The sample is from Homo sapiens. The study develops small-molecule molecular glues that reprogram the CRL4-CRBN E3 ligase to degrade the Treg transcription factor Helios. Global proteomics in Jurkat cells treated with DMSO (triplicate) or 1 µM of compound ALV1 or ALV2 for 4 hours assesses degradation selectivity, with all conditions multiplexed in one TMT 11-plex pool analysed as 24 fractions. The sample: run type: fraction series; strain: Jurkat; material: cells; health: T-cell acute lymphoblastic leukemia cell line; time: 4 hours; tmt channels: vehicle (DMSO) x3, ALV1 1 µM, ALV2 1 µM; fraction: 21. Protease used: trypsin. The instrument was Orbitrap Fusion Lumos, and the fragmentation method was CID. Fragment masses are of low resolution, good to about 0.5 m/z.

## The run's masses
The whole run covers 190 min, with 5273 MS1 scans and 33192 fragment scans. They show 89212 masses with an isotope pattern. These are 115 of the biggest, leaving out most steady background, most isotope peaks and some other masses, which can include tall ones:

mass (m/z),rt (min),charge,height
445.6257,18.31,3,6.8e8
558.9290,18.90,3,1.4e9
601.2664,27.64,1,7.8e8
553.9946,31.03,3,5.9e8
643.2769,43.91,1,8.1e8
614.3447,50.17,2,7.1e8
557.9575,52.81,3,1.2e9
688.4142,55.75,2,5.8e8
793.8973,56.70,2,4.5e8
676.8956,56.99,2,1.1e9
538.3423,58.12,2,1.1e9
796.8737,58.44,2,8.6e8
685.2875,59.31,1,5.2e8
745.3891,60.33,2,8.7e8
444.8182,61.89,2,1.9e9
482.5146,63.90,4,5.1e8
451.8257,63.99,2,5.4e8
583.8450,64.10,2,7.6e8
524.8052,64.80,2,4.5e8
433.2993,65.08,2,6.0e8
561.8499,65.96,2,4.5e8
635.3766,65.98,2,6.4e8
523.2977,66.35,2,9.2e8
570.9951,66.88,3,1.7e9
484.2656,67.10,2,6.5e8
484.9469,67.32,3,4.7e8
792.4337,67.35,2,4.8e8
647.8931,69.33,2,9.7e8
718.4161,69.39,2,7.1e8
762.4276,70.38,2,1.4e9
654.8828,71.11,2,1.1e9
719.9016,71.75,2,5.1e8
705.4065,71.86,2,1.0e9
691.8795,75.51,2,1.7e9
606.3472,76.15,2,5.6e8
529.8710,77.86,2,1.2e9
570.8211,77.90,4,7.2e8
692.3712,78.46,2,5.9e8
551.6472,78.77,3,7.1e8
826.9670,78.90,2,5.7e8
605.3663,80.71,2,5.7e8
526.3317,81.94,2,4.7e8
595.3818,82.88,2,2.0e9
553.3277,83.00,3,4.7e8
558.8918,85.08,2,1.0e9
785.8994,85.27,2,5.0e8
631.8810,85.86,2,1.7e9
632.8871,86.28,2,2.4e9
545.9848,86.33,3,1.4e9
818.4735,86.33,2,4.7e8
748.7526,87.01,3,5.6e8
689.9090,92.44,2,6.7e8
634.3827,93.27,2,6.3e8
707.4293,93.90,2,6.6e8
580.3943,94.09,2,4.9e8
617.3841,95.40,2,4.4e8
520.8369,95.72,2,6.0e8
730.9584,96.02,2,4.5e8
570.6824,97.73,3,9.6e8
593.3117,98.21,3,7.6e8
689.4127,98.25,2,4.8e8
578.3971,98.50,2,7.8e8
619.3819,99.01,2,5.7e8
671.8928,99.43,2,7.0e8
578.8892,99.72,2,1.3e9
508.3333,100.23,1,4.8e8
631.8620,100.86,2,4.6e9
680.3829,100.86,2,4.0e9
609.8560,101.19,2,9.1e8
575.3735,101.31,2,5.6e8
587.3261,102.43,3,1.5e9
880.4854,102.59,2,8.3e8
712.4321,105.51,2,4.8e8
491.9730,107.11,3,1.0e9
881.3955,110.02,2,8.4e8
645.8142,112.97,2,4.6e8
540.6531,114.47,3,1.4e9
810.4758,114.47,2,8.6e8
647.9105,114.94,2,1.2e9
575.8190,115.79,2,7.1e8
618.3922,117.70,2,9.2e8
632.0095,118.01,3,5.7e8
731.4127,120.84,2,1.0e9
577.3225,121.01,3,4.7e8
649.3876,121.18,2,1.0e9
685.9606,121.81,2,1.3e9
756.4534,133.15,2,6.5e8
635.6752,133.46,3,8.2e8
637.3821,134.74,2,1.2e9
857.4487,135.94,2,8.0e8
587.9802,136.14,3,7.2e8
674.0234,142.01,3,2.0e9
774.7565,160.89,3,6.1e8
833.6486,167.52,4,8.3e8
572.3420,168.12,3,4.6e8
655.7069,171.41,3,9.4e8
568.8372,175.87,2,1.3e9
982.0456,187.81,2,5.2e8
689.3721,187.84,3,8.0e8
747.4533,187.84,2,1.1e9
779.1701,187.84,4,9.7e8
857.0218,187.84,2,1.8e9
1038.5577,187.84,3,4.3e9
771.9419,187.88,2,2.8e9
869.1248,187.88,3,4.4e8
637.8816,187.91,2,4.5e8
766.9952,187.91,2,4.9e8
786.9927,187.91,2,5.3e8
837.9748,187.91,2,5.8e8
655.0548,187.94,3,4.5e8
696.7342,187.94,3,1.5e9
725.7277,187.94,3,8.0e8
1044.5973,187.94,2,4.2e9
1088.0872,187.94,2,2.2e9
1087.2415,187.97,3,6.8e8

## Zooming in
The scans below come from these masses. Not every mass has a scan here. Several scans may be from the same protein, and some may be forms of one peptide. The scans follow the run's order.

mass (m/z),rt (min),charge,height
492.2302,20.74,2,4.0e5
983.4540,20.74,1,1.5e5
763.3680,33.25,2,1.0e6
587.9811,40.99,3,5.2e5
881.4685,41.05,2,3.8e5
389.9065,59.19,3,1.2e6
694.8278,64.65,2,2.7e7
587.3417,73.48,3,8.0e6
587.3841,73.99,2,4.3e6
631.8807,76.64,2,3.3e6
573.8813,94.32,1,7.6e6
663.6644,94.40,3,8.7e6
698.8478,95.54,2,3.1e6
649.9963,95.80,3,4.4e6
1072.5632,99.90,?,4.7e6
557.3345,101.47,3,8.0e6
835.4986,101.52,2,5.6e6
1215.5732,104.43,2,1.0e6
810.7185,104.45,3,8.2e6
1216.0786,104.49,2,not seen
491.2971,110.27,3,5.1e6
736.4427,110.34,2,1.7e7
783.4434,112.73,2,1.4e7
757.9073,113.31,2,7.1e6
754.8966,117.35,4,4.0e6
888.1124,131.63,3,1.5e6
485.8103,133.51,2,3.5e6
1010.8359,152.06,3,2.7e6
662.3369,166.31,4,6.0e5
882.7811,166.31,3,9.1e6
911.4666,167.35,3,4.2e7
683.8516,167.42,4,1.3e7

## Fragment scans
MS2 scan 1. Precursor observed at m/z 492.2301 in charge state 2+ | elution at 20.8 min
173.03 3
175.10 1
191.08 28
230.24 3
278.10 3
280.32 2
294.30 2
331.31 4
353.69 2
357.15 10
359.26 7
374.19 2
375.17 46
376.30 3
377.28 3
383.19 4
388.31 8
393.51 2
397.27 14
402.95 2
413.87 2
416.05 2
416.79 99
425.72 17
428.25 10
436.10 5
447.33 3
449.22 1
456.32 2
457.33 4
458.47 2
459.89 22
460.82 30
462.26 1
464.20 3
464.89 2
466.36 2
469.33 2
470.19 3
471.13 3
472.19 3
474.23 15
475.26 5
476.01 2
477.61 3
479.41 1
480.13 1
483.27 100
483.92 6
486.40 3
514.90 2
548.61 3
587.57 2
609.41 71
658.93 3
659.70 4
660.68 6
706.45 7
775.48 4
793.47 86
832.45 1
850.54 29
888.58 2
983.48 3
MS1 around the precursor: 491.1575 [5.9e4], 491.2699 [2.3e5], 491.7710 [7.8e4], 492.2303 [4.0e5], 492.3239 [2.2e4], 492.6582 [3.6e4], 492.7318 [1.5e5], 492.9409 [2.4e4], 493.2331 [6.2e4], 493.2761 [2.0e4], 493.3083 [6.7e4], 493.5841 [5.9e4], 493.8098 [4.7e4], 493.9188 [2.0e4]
Explained peaks: 191.08 (y2) | 278.10 (y3) | 375.17 (y4) | 331.31 (b1) | 609.41 (b3) | 706.45 (b4) | 793.47 (b5) | 850.54 (b6) | 357.15 (y4-H2O) | 775.48 (b5-H2O) | 483.27 (prec-H2O(2+)) | 376.30 (y4 isotope)
Candidate sequences:
1) [TMT6plex]-TYDPSGD [0.99]
Source protein: Nucleolar protein 58 (NOP58, Q9Y2X3)

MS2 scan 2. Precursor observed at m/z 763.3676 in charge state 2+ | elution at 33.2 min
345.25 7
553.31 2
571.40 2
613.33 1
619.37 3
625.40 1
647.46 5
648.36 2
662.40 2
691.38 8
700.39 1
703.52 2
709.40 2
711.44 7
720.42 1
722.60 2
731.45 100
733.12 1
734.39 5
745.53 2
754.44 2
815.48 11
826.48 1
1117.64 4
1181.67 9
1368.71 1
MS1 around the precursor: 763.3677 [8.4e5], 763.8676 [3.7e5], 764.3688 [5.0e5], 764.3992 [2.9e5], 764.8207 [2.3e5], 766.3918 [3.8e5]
Explained peaks: 711.44 (y4) | 826.48 (y5) | 1181.67 (y8) | 345.25 (b1) | 571.40 (b3) | 700.39 (b4) | 815.48 (b5) | 553.31 (b3-H2O) | 754.44 (prec-H2O(2+))
Candidate sequences:
1) [TMT6plex]-DPEEDGM[Oxidation]MK[TMT6plex] [0.55]
2) [TMT6plex]-DPEEDGMM[Oxidation]K[TMT6plex] [0.45]
Source protein: Cohesin subunit SA-2 (STAG2, Q8N3U4)

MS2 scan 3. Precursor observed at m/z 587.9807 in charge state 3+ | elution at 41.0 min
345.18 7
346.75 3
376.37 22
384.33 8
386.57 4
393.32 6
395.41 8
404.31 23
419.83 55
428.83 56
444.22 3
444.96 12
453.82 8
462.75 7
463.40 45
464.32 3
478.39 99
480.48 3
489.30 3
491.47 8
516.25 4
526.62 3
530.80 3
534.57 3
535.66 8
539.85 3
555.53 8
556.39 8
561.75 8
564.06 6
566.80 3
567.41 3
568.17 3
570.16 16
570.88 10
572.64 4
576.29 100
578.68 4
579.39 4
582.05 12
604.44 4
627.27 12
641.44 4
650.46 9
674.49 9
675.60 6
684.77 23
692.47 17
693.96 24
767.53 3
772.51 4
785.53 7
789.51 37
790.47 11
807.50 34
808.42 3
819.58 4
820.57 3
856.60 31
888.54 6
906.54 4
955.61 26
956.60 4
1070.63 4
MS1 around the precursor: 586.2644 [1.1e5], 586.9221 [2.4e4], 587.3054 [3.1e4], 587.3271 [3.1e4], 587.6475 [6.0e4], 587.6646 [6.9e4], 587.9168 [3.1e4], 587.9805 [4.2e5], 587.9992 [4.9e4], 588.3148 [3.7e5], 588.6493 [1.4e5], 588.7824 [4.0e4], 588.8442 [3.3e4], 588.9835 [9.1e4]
Explained peaks: 376.37 (y1) | 463.40 (y2) | 692.47 (y4) | 346.75 (y4(2+)) | 807.50 (y5) | 404.31 (y5(2+)) | 906.54 (y6) | 453.82 (y6(2+)) | 489.30 (y7(2+)) | 539.85 (y8(2+)) | 604.44 (y9(2+)) | 555.53 (b3) | 785.53 (b5) | 856.60 (b6) | 428.83 (b6(2+)) | 955.61 (b7) | 478.39 (b7(2+)) | 1070.63 (b8) | 650.46 (b10(2+)) | 674.49 (y4-H2O) | 789.51 (y5-H2O) | 888.54 (y6-H2O) | 444.96 (y6-H2O(2+)) | 767.53 (b5-H2O) | 419.83 (b6-H2O(2+)) | 582.05 (prec-H2O(3+)) | 464.32 (y2 isotope) | 808.42 (y5 isotope) | 956.60 (b7 isotope)
Candidate sequences:
1) [TMT6plex]-EPVETAVDNN[Deamidated]SK[TMT6plex] [0.95]
2) [TMT6plex]-EPVETAVDN[Deamidated]NSK[TMT6plex] [0.05]
Source protein: Anamorsin (CIAPIN1, Q6FI81)

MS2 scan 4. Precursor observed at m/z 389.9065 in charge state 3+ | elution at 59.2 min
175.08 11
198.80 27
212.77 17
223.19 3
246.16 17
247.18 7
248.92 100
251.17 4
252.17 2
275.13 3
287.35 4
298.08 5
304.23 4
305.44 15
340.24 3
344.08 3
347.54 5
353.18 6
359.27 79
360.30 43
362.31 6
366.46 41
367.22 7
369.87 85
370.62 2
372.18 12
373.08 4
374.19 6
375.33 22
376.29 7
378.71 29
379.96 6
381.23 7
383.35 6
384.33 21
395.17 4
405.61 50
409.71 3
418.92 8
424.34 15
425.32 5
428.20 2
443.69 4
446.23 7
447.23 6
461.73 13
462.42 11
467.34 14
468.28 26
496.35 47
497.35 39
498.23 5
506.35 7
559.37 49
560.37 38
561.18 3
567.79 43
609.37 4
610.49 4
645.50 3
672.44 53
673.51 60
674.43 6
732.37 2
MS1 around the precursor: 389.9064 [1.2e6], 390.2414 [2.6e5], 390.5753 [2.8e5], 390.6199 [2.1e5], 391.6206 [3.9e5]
Explained peaks: 175.08 (y1) | 246.16 (y2) | 496.35 (y4) | 248.92 (y4(2+)) | 609.37 (y5) | 305.44 (y5(2+)) | 446.23 (b2) | 559.37 (b3) | 672.44 (b4) | 461.73 (b6(2+)) | 359.27 (y3 or b1) | 405.61 (y7(2+) or b5(2+)) | 384.33 (prec-H2O(3+))
Candidate sequences:
1) [TMT6plex]-ESLLHLAR [0.99]
Source protein: EF-hand calcium-binding domain-containing protein 4B (CRACR2A, Q9BSW2)

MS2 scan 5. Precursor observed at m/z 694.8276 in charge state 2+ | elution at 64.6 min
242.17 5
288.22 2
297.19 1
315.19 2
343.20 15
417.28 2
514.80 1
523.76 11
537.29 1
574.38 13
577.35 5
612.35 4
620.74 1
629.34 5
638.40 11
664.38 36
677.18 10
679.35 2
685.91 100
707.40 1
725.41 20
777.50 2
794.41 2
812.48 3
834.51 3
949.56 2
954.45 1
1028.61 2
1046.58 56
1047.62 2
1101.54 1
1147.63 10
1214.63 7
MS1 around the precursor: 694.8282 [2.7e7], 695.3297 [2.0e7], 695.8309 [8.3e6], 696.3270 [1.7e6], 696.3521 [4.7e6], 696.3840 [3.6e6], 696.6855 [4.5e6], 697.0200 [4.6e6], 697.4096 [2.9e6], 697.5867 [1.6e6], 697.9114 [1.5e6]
Explained peaks: 417.28 (y3) | 577.35 (y4) | 664.38 (y5) | 834.51 (y7) | 1046.58 (y9) | 523.76 (y9(2+)) | 1147.63 (y10) | 574.38 (y10(2+)) | 638.40 (y11(2+)) | 242.17 (b2) | 343.20 (b3) | 612.35 (b6) | 725.41 (b7) | 812.48 (b8) | 1101.54 (b10) | 1214.63 (b11) | 629.34 (y11-H2O(2+)) | 537.29 (b5-H2O) | 707.40 (b7-H2O) | 794.41 (b8-H2O) | 954.45 (b9-H2O) | 685.91 (prec-H2O(2+)) | 1047.62 (y9 isotope)
Candidate sequences:
1) [Acetyl]-AQTPDGISC[Carbamidomethyl]ELR [0.99]
Source protein: Capping protein, Arp2/3 and myosin-I linker protein 2 (CARMIL2, Q6F5E8)

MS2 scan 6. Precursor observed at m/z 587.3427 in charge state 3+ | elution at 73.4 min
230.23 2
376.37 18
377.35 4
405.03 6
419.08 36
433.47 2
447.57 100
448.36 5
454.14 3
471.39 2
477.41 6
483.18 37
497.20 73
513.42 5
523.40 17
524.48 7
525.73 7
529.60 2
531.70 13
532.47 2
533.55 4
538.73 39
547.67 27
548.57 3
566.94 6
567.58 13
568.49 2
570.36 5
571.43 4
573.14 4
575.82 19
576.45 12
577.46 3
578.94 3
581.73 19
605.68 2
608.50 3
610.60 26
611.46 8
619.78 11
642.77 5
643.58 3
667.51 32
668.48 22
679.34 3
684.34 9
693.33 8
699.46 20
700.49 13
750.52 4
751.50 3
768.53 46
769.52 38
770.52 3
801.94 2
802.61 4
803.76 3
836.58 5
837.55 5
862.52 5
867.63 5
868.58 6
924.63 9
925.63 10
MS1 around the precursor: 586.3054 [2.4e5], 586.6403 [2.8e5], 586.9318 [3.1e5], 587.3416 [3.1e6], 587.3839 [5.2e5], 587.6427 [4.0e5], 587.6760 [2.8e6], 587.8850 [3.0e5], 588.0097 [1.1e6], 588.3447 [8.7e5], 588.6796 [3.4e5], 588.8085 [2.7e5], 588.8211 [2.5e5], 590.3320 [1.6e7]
Explained peaks: 376.37 (y1) | 523.40 (y2) | 667.51 (y4) | 768.53 (y5) | 867.63 (y6) | 924.63 (y7) | 531.70 (y8(2+)) | 471.39 (b2) | 699.46 (b4) | 836.58 (b5) | 419.08 (b5(2+)) | 447.57 (b6(2+)) | 497.20 (b7(2+)) | 547.67 (b8(2+)) | 575.82 (b9(2+)) | 619.78 (b10(2+)) | 693.33 (b11(2+)) | 750.52 (y5-H2O) | 610.60 (y3 or b10-H2O(2+)) | 581.73 (prec-H2O(3+)) | 377.35 (y1 isotope) | 524.48 (y2 isotope)
Candidate sequences:
1) [TMT6plex]-IQVEHGVTGSFK[TMT6plex] [0.99]
Source protein: Phosphatidylinositol 4-phosphate 3-kinase C2 domain-containing subunit beta (PIK3C2B, O00750)

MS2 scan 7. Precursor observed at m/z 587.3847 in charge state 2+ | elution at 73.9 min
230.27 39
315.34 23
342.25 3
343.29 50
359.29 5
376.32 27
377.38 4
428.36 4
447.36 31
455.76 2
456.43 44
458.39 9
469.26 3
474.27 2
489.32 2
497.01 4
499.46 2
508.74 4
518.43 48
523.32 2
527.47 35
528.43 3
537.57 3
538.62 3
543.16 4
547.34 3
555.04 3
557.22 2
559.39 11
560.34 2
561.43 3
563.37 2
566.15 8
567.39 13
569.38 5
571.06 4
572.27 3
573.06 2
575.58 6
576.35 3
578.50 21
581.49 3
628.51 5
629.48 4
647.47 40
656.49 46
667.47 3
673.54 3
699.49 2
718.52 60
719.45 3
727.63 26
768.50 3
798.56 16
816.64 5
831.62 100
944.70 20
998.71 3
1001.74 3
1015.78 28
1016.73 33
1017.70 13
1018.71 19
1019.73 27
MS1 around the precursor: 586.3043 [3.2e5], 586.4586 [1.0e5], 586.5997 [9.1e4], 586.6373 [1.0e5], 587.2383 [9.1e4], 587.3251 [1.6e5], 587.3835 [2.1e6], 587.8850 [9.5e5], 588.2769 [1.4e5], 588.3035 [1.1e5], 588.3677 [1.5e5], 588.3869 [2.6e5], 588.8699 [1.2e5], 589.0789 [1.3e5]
Explained peaks: 376.32 (y1) | 447.36 (y2) | 518.43 (y3) | 647.47 (y4) | 718.52 (y5) | 831.62 (y6) | 343.29 (b1) | 456.43 (b2) | 527.47 (b3) | 656.49 (b4) | 727.63 (b5) | 798.56 (b6) | 359.29 (y1-NH3) | 315.34 (a1) | 428.36 (a2) | 499.46 (a3) | 628.51 (a4) | 699.49 (a5) | 578.50 (prec-H2O(2+)) | 377.38 (y1 isotope) | 528.43 (b3 isotope) | 719.45 (y5 isotope)
Candidate sequences:
1) [TMT6plex]-ILAEAAK[TMT6plex] [0.99]
Source protein: DNA repair protein RAD51 homolog 1 (RAD51, Q06609)

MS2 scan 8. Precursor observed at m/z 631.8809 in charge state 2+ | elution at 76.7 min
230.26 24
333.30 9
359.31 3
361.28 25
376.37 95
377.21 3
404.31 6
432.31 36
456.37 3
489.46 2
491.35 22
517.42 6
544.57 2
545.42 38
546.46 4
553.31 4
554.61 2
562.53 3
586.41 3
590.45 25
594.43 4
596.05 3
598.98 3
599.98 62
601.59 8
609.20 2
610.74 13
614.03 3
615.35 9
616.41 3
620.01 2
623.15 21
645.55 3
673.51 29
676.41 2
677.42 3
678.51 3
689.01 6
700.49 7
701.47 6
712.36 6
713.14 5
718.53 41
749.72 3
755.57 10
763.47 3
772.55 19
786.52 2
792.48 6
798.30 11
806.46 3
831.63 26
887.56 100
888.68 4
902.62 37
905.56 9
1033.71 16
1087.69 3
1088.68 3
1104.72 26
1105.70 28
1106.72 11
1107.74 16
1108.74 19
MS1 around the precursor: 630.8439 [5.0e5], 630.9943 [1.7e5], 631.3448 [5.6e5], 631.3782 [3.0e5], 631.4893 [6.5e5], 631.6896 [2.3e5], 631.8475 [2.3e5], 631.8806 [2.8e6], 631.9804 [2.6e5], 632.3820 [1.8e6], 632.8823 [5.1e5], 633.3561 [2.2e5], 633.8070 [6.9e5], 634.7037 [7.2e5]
Explained peaks: 376.37 (y1) | 491.35 (y2) | 590.45 (y3) | 718.53 (y4) | 831.63 (y5) | 902.62 (y6) | 361.28 (b1) | 432.31 (b2) | 545.42 (b3) | 673.51 (b4) | 772.55 (b5) | 887.56 (b6) | 359.31 (y1-NH3) | 700.49 (y4-H2O) | 755.57 (b5-NH3) | 333.30 (a1) | 404.31 (a2) | 517.42 (a3) | 645.55 (a4) | 623.15 (prec-H2O(2+)) | 377.21 (y1 isotope) | 546.46 (b3 isotope) | 888.68 (b6 isotope)
Candidate sequences:
1) [TMT6plex]-MAIQVDK[TMT6plex] [0.99]
Source protein: Trafficking protein particle complex subunit 9 (TRAPPC9, Q96Q05)

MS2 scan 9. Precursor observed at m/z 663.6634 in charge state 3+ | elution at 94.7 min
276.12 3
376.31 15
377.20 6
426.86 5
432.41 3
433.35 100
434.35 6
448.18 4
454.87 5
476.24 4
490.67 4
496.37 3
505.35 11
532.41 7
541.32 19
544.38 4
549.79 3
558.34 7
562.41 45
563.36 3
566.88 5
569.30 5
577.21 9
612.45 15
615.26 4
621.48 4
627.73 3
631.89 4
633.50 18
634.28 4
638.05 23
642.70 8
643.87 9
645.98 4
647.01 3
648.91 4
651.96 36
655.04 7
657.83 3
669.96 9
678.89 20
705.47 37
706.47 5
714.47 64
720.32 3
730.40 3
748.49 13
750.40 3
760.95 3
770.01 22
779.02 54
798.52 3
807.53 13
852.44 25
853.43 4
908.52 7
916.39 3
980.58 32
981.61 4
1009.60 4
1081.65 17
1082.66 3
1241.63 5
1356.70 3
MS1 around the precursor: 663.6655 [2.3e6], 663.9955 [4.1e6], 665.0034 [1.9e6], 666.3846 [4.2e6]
Explained peaks: 376.31 (y1) | 433.35 (y2) | 562.41 (y3) | 633.50 (y4) | 748.49 (y5) | 908.52 (y6) | 454.87 (y6(2+)) | 1009.60 (y7) | 505.35 (y7(2+)) | 569.30 (y8(2+)) | 558.34 (b3) | 705.47 (b4) | 852.44 (b5) | 980.58 (b6) | 1081.65 (b7) | 1241.63 (b8) | 621.48 (b8(2+)) | 1356.70 (b9) | 678.89 (b9(2+)) | 714.47 (b10(2+)) | 779.02 (b11(2+)) | 807.53 (b12(2+)) | 544.38 (y3-H2O) | 730.40 (y5-H2O) | 532.41 (b7-H2O(2+)) | 612.45 (b8-H2O(2+)) | 669.96 (b9-H2O(2+)) | 770.01 (b11-H2O(2+)) | 798.52 (b12-H2O(2+)) | 541.32 (b7(2+) or b3-NH3) | 434.35 (y2 isotope) | 563.36 (y3 isotope) | 706.47 (b4 isotope) | 853.43 (b5 isotope) | 981.61 (b6 isotope) | 1082.66 (b7 isotope)
Candidate sequences:
1) [TMT6plex]-AQEFFQTC[Carbamidomethyl]DAEGK[TMT6plex] [0.99]
Source protein: EF-hand calcium-binding domain-containing protein 4B (CRACR2A, Q9BSW2)

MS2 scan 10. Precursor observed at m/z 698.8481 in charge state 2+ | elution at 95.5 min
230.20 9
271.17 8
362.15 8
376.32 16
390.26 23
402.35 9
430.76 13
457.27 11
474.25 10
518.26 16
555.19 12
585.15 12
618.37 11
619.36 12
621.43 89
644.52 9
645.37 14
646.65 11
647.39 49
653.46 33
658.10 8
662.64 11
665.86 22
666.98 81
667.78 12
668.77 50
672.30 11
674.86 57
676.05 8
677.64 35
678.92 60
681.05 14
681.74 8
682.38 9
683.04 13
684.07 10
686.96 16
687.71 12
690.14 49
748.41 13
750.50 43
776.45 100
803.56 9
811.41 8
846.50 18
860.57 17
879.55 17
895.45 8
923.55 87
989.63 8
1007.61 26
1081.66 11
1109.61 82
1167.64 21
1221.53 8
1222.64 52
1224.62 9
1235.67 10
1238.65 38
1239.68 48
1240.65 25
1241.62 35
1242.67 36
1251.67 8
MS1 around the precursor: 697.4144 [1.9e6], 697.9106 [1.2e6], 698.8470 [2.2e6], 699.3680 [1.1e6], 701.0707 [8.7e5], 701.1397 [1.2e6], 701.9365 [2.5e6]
Explained peaks: 474.25 (y3) | 621.43 (y4) | 750.50 (y5) | 879.55 (y6) | 1007.61 (y7) | 390.26 (b1) | 518.26 (b2) | 647.39 (b3) | 776.45 (b4) | 923.55 (b5) | 1109.61 (b6) | 1222.64 (b7) | 619.36 (a3) | 748.41 (a4) | 690.14 (prec-H2O(2+))
Candidate sequences:
1) [TMT6plex]-C[Carbamidomethyl]QEEFWIR [0.99]
Source protein: DNA annealing helicase and endonuclease ZRANB3 (ZRANB3, Q5FWF4)

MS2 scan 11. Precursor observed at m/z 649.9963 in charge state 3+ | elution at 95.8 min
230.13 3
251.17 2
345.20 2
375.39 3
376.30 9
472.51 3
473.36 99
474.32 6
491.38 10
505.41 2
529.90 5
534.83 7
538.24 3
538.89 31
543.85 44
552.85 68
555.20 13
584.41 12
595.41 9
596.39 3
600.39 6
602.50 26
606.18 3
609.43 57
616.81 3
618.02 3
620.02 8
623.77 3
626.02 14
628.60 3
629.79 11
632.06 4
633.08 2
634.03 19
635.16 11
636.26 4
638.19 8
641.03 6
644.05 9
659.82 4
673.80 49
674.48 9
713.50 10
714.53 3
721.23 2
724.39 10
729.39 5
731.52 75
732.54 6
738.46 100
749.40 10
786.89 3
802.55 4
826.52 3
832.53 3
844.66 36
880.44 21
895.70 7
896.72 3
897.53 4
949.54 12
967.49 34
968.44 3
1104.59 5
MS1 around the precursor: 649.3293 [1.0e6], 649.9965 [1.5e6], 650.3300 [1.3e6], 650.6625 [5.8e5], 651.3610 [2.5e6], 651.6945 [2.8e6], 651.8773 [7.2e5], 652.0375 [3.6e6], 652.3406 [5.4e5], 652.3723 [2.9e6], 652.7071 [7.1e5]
Explained peaks: 376.30 (y1) | 473.36 (y2) | 602.50 (y3) | 731.52 (y4) | 844.66 (y5) | 491.38 (y6(2+)) | 534.83 (y7(2+)) | 802.55 (y11(2+)) | 345.20 (b1) | 505.41 (b2) | 749.40 (b4) | 880.44 (b5) | 967.49 (b6) | 1104.59 (b7) | 552.85 (b7(2+)) | 609.43 (b8(2+)) | 673.80 (b9(2+)) | 738.46 (b10(2+)) | 786.89 (b11(2+)) | 584.41 (y3-H2O) | 826.52 (y5-H2O) | 949.54 (b6-H2O) | 543.85 (b7-H2O(2+)) | 729.39 (b10-H2O(2+)) | 713.50 (y4-H2O or y10-H2O(2+)) | 644.05 (prec-H2O(3+)) | 474.32 (y2 isotope) | 732.54 (y4 isotope) | 968.44 (b6 isotope)
Candidate sequences:
1) [TMT6plex]-DC[Carbamidomethyl]MLMSHLEEPK[TMT6plex] [0.99]
Source protein: Importin-11 (IPO11, Q9UI26)

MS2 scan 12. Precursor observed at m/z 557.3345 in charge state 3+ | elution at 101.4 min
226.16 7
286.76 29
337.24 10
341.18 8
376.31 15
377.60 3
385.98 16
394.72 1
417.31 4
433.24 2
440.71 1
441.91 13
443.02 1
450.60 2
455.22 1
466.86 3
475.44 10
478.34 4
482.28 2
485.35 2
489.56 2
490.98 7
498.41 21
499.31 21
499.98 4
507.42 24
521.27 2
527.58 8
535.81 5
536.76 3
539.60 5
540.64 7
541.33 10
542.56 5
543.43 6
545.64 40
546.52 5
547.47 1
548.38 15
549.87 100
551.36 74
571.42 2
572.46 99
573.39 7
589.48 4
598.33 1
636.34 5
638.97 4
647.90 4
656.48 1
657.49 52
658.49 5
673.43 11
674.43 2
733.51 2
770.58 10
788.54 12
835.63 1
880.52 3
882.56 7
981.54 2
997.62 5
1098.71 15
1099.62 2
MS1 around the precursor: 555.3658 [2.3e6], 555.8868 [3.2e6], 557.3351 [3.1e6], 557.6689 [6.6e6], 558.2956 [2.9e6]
Explained peaks: 376.31 (y1) | 475.44 (y2) | 572.46 (y3) | 286.76 (y3(2+)) | 673.43 (y4) | 337.24 (y4(2+)) | 788.54 (y5) | 507.42 (y7(2+)) | 543.43 (b3) | 657.49 (b4) | 882.56 (b6) | 441.91 (b6(2+)) | 997.62 (b7) | 499.31 (b7(2+)) | 1098.71 (b8) | 549.87 (b8(2+)) | 647.90 (b10(2+)) | 385.98 (y5-H2O(2+)) | 498.41 (y7-H2O(2+)) | 589.48 (b9-H2O(2+)) | 638.97 (b10-H2O(2+)) | 551.36 (prec-H2O(3+)) | 573.39 (y3 isotope) | 658.49 (b4 isotope) | 674.43 (y4 isotope) | 1099.62 (b8 isotope)
Candidate sequences:
1) [TMT6plex]-SLLNPQDTPVK[TMT6plex] [0.99]
Source protein: Zinc finger protein 318 (ZNF318, Q5VUA4)

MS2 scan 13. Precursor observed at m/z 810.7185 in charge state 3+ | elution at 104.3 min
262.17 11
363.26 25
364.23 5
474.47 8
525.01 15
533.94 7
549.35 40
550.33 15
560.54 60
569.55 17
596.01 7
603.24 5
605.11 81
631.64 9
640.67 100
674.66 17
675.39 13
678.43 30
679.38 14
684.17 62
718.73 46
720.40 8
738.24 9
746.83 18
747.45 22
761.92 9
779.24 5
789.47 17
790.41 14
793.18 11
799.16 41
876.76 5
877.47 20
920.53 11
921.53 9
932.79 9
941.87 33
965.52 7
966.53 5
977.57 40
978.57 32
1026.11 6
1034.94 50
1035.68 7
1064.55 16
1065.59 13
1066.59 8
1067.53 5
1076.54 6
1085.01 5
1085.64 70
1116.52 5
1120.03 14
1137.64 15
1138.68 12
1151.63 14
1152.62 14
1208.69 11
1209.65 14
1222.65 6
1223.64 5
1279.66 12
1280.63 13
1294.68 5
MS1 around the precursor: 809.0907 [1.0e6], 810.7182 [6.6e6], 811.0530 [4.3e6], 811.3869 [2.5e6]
Explained peaks: 262.17 (y2) | 363.26 (y3) | 549.35 (y4) | 678.43 (y5) | 920.53 (y7) | 977.57 (y8) | 1064.55 (y9) | 1151.63 (y10) | 1222.65 (y11) | 560.54 (b4) | 720.40 (b5) | 965.52 (b8) | 533.94 (b9(2+)) | 1137.64 (b10) | 569.55 (b10(2+)) | 1208.69 (b11) | 605.11 (b11(2+)) | 1279.66 (b12) | 640.67 (b12(2+)) | 684.17 (b13(2+)) | 941.87 (b18(2+)) | 1034.94 (b19(2+)) | 1085.01 (b20(2+)) | 596.01 (b11-H2O(2+)) | 631.64 (b12-H2O(2+)) | 718.73 (b14-H2O(2+)) | 932.79 (b18-H2O(2+)) | 789.47 (b6-H2O or y6-H2O) | 364.23 (y3 isotope) | 550.33 (y4 isotope) | 679.38 (y5 isotope) | 966.53 (b8 isotope) | 1138.68 (b10 isotope) | 1223.64 (y11 isotope)
Candidate sequences:
1) [TMT6plex]-ASATC[Carbamidomethyl]SSATAAASSGLEEWTSR [0.99]
Source protein: OTU domain-containing protein 5 (OTUD5, Q96G74)

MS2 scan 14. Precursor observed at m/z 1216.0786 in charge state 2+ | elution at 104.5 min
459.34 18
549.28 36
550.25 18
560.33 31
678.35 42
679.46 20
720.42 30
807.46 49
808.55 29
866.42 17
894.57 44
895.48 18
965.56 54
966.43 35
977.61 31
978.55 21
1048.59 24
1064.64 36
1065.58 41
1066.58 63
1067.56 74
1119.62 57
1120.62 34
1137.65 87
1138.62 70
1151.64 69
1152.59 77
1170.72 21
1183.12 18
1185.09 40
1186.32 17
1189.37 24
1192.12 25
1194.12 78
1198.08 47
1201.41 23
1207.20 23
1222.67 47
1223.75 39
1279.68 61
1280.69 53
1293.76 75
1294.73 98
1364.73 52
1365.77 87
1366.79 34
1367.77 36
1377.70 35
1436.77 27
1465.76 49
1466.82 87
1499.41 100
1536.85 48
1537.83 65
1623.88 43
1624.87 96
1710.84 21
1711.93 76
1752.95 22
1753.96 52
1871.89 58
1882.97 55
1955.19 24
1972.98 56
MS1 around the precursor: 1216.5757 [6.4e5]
Explained peaks: 549.28 (y4) | 678.35 (y5) | 977.61 (y8) | 1064.64 (y9) | 1151.64 (y10) | 1222.67 (y11) | 1293.76 (y12) | 1364.73 (y13) | 1465.76 (y14) | 1536.85 (y15) | 1623.88 (y16) | 1710.84 (y17) | 1065.58 (y21(2+)) | 459.34 (b3) | 560.33 (b4) | 720.42 (b5) | 894.57 (b7) | 965.56 (b8) | 1066.58 (b9) | 1137.65 (b10) | 1279.68 (b12) | 1752.95 (b17) | 1048.59 (b9-H2O) | 1119.62 (b10-H2O) | 1436.77 (b14-NH3) | 866.42 (a7) | 807.46 (y6 or b6) | 550.25 (y4 isotope) | 679.46 (y5 isotope) | 895.48 (b7 isotope) | 966.43 (b8 isotope) | 978.55 (y8 isotope) | 1120.62 (b10-H2O isotope) | 1138.62 (b10 isotope) | 1223.75 (y11 isotope) | 1280.69 (b12 isotope)
Candidate sequences:
1) [TMT6plex]-ASATC[Carbamidomethyl]SSATAAASSGLEEWTSR as its M+1 isotope [0.99]
Source protein: OTU domain-containing protein 5 (OTUD5, Q96G74)

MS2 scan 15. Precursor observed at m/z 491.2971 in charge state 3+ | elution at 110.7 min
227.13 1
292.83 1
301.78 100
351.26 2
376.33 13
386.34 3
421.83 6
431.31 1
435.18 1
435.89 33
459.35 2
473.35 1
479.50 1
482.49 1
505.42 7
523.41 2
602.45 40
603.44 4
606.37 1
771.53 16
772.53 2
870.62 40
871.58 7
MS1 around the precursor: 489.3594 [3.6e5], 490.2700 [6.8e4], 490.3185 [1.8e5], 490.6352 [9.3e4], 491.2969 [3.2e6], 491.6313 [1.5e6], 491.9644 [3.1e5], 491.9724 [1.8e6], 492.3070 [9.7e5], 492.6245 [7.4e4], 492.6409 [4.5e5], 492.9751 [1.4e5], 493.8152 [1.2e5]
Explained peaks: 376.33 (y1) | 505.42 (y2) | 602.45 (y3) | 301.78 (y3(2+)) | 771.53 (b5) | 870.62 (b6) | 435.89 (b6(2+)) | 603.44 (y3 isotope) | 772.53 (b5 isotope) | 871.58 (b6 isotope)
Candidate sequences:
1) [TMT6plex]-IALEDVPEK[TMT6plex] [0.99]
Source protein: mRNA cap guanine-N(7) methyltransferase (RNMT, O43148)

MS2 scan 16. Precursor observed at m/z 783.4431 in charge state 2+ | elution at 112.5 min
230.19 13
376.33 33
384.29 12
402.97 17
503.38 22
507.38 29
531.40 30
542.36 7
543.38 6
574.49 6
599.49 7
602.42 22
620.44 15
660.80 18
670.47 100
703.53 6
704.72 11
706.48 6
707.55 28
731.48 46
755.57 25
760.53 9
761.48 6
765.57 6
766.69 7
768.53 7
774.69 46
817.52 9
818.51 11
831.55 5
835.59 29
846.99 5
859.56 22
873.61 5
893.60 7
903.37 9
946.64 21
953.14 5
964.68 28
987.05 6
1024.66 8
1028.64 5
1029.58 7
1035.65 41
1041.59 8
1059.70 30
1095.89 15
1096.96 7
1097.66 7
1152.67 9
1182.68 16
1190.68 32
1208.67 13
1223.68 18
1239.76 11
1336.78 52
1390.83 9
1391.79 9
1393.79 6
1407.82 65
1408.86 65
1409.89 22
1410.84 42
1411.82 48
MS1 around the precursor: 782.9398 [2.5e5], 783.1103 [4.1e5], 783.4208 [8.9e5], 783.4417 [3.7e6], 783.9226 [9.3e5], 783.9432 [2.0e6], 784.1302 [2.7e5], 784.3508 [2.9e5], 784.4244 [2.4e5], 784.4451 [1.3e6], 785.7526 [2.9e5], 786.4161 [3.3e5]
Explained peaks: 376.33 (y1) | 507.38 (y2) | 620.44 (y3) | 707.55 (y4) | 835.59 (y5) | 964.68 (y6) | 1035.65 (y7) | 1182.68 (y8) | 1239.76 (y9) | 384.29 (b2) | 531.40 (b3) | 602.42 (b4) | 731.48 (b5) | 859.56 (b6) | 1059.70 (b8) | 1190.68 (b9) | 817.52 (y5-H2O) | 818.51 (y5-NH3) | 1041.59 (b8-H2O) | 503.38 (a3) | 574.49 (a4) | 703.53 (a5) | 831.55 (a6) | 946.64 (b7 or y6-H2O) | 774.69 (prec-H2O(2+))
Candidate sequences:
1) [TMT6plex]-PGFAEQSLMK[TMT6plex] [0.99]
Source protein: OTU domain-containing protein 5 (OTUD5, Q96G74)

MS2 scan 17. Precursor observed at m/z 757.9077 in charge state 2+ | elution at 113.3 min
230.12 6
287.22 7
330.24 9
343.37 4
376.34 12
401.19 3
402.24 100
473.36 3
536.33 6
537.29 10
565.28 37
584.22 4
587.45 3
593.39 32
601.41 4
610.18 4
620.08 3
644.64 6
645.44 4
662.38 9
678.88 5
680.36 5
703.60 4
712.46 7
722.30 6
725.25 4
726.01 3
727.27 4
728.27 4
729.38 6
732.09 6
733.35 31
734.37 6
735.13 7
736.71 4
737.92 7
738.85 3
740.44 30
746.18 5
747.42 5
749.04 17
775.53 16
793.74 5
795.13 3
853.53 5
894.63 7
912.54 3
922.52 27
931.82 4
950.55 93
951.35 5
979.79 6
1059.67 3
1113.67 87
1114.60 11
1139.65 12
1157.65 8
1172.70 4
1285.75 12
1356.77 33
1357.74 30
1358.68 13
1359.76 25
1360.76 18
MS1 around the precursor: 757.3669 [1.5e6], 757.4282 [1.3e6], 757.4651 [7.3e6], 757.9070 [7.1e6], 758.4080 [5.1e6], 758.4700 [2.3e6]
Explained peaks: 376.34 (y1) | 536.33 (y2) | 593.39 (y3) | 740.44 (y4) | 853.53 (y5) | 950.55 (y6) | 1113.67 (y7) | 287.22 (b1) | 402.24 (b2) | 565.28 (b3) | 662.38 (b4) | 775.53 (b5) | 922.52 (b6) | 1139.65 (b8) | 537.29 (a3) | 894.63 (a6) | 749.04 (prec-H2O(2+)) | 1114.60 (y7 isotope)
Candidate sequences:
1) [TMT6plex]-GDYPLFGC[Carbamidomethyl]K[TMT6plex] [0.99]
Source protein: mRNA cap guanine-N(7) methyltransferase (RNMT, O43148)

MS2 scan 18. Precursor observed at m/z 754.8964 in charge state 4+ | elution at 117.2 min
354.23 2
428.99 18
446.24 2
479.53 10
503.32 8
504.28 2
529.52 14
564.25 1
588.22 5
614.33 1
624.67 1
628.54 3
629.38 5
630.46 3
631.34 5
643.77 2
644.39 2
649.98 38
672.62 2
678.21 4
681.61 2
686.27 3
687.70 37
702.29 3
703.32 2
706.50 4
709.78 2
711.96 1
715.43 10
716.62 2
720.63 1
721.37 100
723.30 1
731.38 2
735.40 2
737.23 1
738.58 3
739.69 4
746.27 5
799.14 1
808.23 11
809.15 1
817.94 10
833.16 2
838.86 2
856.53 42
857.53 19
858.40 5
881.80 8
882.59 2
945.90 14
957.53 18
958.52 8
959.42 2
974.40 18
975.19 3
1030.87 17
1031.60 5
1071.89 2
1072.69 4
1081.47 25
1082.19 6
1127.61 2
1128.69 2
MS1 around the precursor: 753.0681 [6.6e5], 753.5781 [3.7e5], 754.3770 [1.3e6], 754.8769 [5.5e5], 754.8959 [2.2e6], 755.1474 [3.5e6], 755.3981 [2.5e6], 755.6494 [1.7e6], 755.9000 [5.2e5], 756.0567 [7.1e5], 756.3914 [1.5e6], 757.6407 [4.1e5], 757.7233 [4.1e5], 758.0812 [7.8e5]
Explained peaks: 446.24 (y4) | 503.32 (y5) | 631.34 (y6) | 856.53 (y9) | 428.99 (y9(2+)) | 957.53 (y10) | 479.53 (y10(2+)) | 1127.61 (y12) | 628.54 (y13(2+)) | 529.52 (b5(2+)) | 808.23 (b10(2+)) | 881.80 (b11(2+)) | 945.90 (b12(2+)) | 974.40 (b13(2+)) | 1030.87 (b14(2+)) | 1081.47 (b15(2+)) | 504.28 (y5 isotope) | 857.53 (y9 isotope) | 1128.69 (y12 isotope)
Candidate sequences:
1) [TMT6plex]-K[TMT6plex]EELVPSEEDFQGITPGAQGPSSR [0.99]
Source protein: E3 ubiquitin-protein ligase BRE1B (RNF40, O75150)

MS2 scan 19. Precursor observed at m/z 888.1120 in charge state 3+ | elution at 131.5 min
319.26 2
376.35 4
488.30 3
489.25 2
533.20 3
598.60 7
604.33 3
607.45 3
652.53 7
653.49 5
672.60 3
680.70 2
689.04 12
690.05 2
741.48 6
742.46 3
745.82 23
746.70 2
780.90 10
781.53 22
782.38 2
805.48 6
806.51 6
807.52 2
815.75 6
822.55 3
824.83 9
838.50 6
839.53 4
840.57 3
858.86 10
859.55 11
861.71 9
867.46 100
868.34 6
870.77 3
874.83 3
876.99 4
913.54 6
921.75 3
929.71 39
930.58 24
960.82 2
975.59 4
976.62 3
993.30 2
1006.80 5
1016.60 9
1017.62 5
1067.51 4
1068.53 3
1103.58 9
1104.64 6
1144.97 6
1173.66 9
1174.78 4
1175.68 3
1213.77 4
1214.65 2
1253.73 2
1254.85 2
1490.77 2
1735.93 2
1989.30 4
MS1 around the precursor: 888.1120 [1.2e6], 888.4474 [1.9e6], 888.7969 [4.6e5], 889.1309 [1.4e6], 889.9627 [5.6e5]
Explained peaks: 376.35 (y1) | 652.53 (y3) | 838.50 (y4) | 975.59 (y5) | 745.82 (y9(2+)) | 929.71 (y13(2+)) | 805.48 (b5) | 1173.66 (b9) | 839.53 (y4 isotope) | 1174.78 (b9 isotope)
Candidate sequences:
1) [TMT6plex]-IEAM[Oxidation]DPATVEQQEHWFEK[TMT6plex] [0.99]
Source protein: OTU domain-containing protein 5 (OTUD5, Q96G74)

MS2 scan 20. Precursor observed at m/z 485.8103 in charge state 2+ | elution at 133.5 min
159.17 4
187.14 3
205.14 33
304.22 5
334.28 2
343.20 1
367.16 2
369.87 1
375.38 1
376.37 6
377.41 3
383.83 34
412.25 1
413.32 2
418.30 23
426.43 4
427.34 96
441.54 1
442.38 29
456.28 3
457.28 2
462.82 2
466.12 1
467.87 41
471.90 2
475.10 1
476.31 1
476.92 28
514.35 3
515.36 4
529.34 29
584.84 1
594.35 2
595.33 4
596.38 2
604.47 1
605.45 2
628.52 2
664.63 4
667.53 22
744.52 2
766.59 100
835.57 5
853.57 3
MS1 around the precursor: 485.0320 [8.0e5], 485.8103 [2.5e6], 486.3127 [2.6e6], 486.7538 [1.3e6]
Explained peaks: 205.14 (y2) | 304.22 (y3) | 529.34 (y6) | 442.38 (b2) | 667.53 (b5) | 766.59 (b6) | 853.57 (b7) | 187.14 (y2-H2O) | 835.57 (b7-H2O) | 476.92 (prec-H2O(2+))
Candidate sequences:
1) [TMT6plex]-IVPGAVSV [0.99]
Source protein: Kelch-like protein 6 (KLHL6, Q8WZ60)

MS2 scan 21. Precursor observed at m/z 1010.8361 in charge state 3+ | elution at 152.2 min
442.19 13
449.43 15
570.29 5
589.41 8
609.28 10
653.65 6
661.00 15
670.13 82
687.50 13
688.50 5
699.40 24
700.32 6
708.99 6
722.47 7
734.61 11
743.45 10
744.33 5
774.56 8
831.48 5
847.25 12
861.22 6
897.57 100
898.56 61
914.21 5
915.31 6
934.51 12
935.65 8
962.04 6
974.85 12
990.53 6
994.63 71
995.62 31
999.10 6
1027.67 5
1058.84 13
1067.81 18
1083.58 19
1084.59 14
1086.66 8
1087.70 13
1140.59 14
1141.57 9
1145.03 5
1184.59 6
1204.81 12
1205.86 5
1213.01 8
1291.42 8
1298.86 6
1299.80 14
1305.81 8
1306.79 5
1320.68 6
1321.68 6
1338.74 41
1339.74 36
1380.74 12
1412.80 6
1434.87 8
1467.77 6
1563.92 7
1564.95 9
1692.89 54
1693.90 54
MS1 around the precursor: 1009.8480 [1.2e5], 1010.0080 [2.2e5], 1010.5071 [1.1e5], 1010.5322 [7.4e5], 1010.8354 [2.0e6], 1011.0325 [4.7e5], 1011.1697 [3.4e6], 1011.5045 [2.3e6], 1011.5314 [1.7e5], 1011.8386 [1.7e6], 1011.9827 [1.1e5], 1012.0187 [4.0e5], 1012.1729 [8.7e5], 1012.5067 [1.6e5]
Explained peaks: 589.41 (y5) | 743.45 (y7) | 897.57 (y9) | 449.43 (y9(2+)) | 1083.58 (y11) | 1184.59 (y12) | 1338.74 (y14) | 670.13 (y14(2+)) | 1467.77 (y15) | 734.61 (y15(2+)) | 914.21 (y18(2+)) | 687.50 (b5) | 774.56 (b6) | 831.48 (b7) | 994.63 (b8) | 1204.81 (b10) | 1305.81 (b11) | 1434.87 (b12) | 1563.92 (b13) | 1692.89 (b14) | 847.25 (b14(2+)) | 974.85 (b17(2+)) | 1067.81 (b19(2+)) | 1298.86 (b25(2+)) | 1320.68 (y14-H2O) | 1321.68 (y14-NH3) | 661.00 (y14-H2O(2+)) | 1058.84 (b19-H2O(2+)) | 688.50 (b5 isotope) | 744.33 (y7 isotope) | 898.56 (y9 isotope) | 995.62 (b8 isotope) | 1084.59 (y11 isotope) | 1205.86 (b10 isotope) | 1306.79 (b11 isotope) | 1339.74 (y14 isotope) | 1693.90 (b14 isotope)
Candidate sequences:
1) [TMT6plex]-SSLGLSGYPLTEEEPGTGEPGPGGPYPR [0.99]
Source protein: EF-hand calcium-binding domain-containing protein 4B (CRACR2A, Q9BSW2)

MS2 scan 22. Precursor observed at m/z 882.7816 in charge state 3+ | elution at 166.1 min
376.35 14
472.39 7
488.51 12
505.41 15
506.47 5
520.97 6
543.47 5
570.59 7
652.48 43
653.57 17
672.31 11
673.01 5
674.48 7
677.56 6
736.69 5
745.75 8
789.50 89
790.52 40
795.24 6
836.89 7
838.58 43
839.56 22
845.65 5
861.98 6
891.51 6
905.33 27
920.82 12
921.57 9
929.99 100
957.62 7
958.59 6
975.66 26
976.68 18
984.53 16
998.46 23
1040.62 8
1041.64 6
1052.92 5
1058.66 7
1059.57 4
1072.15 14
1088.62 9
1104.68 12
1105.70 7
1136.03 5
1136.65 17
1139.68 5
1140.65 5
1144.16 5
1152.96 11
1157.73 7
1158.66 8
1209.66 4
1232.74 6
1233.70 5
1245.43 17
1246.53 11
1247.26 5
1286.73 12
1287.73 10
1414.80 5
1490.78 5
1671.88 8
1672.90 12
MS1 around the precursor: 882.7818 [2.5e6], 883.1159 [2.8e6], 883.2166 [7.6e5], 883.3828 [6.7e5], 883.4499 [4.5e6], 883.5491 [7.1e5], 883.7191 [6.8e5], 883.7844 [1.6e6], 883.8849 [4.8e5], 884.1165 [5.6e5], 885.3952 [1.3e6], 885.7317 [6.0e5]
Against scan 19, this peptide measures about 15.99 Da lighter. Recurring here: scan 19's y1, y3, y4, y5 and y9(2+). Shifted by that mass: scan 19's b5 to 789.50, b9 to 1157.73.
Explained peaks: 376.35 (y1) | 505.41 (y2) | 652.48 (y3) | 838.58 (y4) | 975.66 (y5) | 488.51 (y5(2+)) | 1104.68 (y6) | 1232.74 (y7) | 745.75 (y9(2+)) | 795.24 (y10(2+)) | 845.65 (y11(2+)) | 1152.96 (y17(2+)) | 472.39 (b2) | 543.47 (b3) | 674.48 (b4) | 789.50 (b5) | 1058.66 (b8) | 1157.73 (b9) | 1286.73 (b10) | 1414.80 (b11) | 1671.88 (b13) | 905.33 (b14(2+)) | 998.46 (b15(2+)) | 1136.03 (b17(2+)) | 1672.90 (y11-NH3) | 1040.62 (b8-H2O) | 1139.68 (b9-H2O) | 570.59 (b9-H2O(2+)) | 506.47 (y2 isotope) | 653.57 (y3 isotope) | 790.52 (b5 isotope) | 839.56 (y4 isotope) | 976.68 (y5 isotope) | 1041.64 (b8-H2O isotope) | 1059.57 (b8 isotope) | 1105.70 (y6 isotope) | 1233.70 (y7 isotope) | 1287.73 (b10 isotope)
Candidate sequences:
1) [TMT6plex]-IEAMDPATVEQQEHWFEK[TMT6plex] [0.99]
Source protein: OTU domain-containing protein 5 (OTUD5, Q96G74)

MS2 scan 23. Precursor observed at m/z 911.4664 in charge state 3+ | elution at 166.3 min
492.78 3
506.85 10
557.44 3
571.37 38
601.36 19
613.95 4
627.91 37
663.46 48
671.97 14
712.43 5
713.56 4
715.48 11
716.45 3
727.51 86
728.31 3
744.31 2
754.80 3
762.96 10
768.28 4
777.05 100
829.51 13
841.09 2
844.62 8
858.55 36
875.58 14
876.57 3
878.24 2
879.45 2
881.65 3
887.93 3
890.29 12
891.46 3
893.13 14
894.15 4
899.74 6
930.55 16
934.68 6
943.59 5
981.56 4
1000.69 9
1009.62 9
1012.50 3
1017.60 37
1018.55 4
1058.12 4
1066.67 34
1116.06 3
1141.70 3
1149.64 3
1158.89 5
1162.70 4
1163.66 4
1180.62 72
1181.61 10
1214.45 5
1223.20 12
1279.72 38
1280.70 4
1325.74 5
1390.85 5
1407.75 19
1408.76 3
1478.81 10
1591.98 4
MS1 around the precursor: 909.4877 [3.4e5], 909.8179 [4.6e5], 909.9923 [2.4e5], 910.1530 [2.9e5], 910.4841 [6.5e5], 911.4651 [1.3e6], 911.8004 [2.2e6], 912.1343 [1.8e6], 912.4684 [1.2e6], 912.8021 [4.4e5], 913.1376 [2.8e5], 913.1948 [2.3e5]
Explained peaks: 601.36 (y5) | 715.48 (y6) | 829.51 (y7) | 930.55 (y8) | 1017.60 (y9) | 1180.62 (y10) | 1407.75 (y12) | 1478.81 (y13) | 1591.98 (y14) | 712.43 (b5) | 875.58 (b6) | 1012.50 (b7) | 506.85 (b7(2+)) | 1141.70 (b8) | 571.37 (b8(2+)) | 627.91 (b9(2+)) | 1325.74 (b10) | 663.46 (b10(2+)) | 727.51 (b11(2+)) | 777.05 (b12(2+)) | 858.55 (b13(2+)) | 1009.62 (b16(2+)) | 1066.67 (b17(2+)) | 1158.89 (b19(2+)) | 1223.20 (b20(2+)) | 1162.70 (y10-H2O) | 1163.66 (y10-NH3) | 893.13 (b14-H2O(2+)) | 943.59 (b15-H2O(2+)) | 1000.69 (b16-H2O(2+)) | 1149.64 (b19-H2O(2+)) | 1279.72 (y11 or b21(2+)) | 716.45 (y6 isotope) | 876.57 (b6 isotope) | 1018.55 (y9 isotope) | 1181.61 (y10 isotope) | 1408.76 (y12 isotope)
Candidate sequences:
1) [TMT6plex]-PLSNAYHELAQVYSTNNPSELR [0.99]
Source protein: COP9 signalosome complex subunit 3 (COPS3, Q9UNS2)

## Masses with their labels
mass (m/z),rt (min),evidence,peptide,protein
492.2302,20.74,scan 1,[TMT6plex]-TYDPSGD,NOP58
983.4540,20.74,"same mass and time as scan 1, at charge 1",[TMT6plex]-TYDPSGD,NOP58
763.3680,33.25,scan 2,[TMT6plex]-DPEEDGM[Oxidation]MK[TMT6plex] (site uncertain),STAG2
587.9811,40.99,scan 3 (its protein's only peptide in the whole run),[TMT6plex]-EPVETAVDNN[Deamidated]SK[TMT6plex] (site uncertain),CIAPIN1 (rests on one peptide)
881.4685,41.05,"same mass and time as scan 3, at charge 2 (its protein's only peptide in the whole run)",[TMT6plex]-EPVETAVDNN[Deamidated]SK[TMT6plex] (site uncertain),CIAPIN1 (rests on one peptide)
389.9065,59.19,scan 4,[TMT6plex]-ESLLHLAR,CRACR2A
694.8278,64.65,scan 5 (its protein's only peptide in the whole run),[Acetyl]-AQTPDGISC[Carbamidomethyl]ELR,CARMIL2 (rests on one peptide)
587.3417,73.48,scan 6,[TMT6plex]-IQVEHGVTGSFK[TMT6plex],PIK3C2B
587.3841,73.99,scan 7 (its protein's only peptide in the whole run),[TMT6plex]-ILAEAAK[TMT6plex],RAD51 (rests on one peptide)
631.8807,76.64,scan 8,[TMT6plex]-MAIQVDK[TMT6plex],TRAPPC9
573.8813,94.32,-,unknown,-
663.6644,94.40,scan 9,[TMT6plex]-AQEFFQTC[Carbamidomethyl]DAEGK[TMT6plex],CRACR2A
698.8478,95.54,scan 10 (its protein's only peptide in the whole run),[TMT6plex]-C[Carbamidomethyl]QEEFWIR,ZRANB3 (rests on one peptide)
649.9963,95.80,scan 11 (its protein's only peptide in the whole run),[TMT6plex]-DC[Carbamidomethyl]MLMSHLEEPK[TMT6plex],IPO11 (rests on one peptide)
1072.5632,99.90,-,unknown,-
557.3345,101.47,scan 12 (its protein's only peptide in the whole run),[TMT6plex]-SLLNPQDTPVK[TMT6plex],ZNF318 (rests on one peptide)
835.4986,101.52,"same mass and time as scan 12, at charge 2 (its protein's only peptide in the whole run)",[TMT6plex]-SLLNPQDTPVK[TMT6plex],ZNF318 (rests on one peptide)
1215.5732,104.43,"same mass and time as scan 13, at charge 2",[TMT6plex]-ASATC[Carbamidomethyl]SSATAAASSGLEEWTSR,OTUD5
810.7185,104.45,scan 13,[TMT6plex]-ASATC[Carbamidomethyl]SSATAAASSGLEEWTSR,OTUD5
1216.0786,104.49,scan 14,[TMT6plex]-ASATC[Carbamidomethyl]SSATAAASSGLEEWTSR as its M+1 isotope,OTUD5
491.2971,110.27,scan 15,[TMT6plex]-IALEDVPEK[TMT6plex],RNMT
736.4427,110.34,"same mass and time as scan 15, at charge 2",[TMT6plex]-IALEDVPEK[TMT6plex],RNMT
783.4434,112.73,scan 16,[TMT6plex]-PGFAEQSLMK[TMT6plex],OTUD5
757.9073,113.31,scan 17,[TMT6plex]-GDYPLFGC[Carbamidomethyl]K[TMT6plex],RNMT
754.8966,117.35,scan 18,[TMT6plex]-K[TMT6plex]EELVPSEEDFQGITPGAQGPSSR,RNF40
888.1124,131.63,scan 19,[TMT6plex]-IEAM[Oxidation]DPATVEQQEHWFEK[TMT6plex],OTUD5
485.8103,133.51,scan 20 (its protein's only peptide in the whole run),[TMT6plex]-IVPGAVSV,KLHL6 (rests on one peptide)
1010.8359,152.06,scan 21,[TMT6plex]-SSLGLSGYPLTEEEPGTGEPGPGGPYPR,CRACR2A
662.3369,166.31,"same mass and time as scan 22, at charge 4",[TMT6plex]-IEAMDPATVEQQEHWFEK[TMT6plex],OTUD5
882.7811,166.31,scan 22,[TMT6plex]-IEAMDPATVEQQEHWFEK[TMT6plex],OTUD5
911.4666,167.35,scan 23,[TMT6plex]-PLSNAYHELAQVYSTNNPSELR,COPS3
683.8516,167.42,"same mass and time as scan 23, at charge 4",[TMT6plex]-PLSNAYHELAQVYSTNNPSELR,COPS3

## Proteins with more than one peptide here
- Scans 4, 9 and 21: 3 peptides of EF-hand calcium-binding domain-containing protein 4B (CRACR2A, Q9BSW2). These scans cover residues 55-67, 439-466 and 697-704 of its 731 residues.
- Scans 13, 14, 16, 19 and 22: 3 peptides of OTU domain-containing protein 5 (OTUD5, Q96G74). These scans cover residues 188-205, 357-366 and 430-451 of its 571 residues.
- Scans 15 and 17: 2 peptides of mRNA cap guanine-N(7) methyltransferase (RNMT, O43148). These scans cover residues 129-137 and 349-357 of its 476 residues.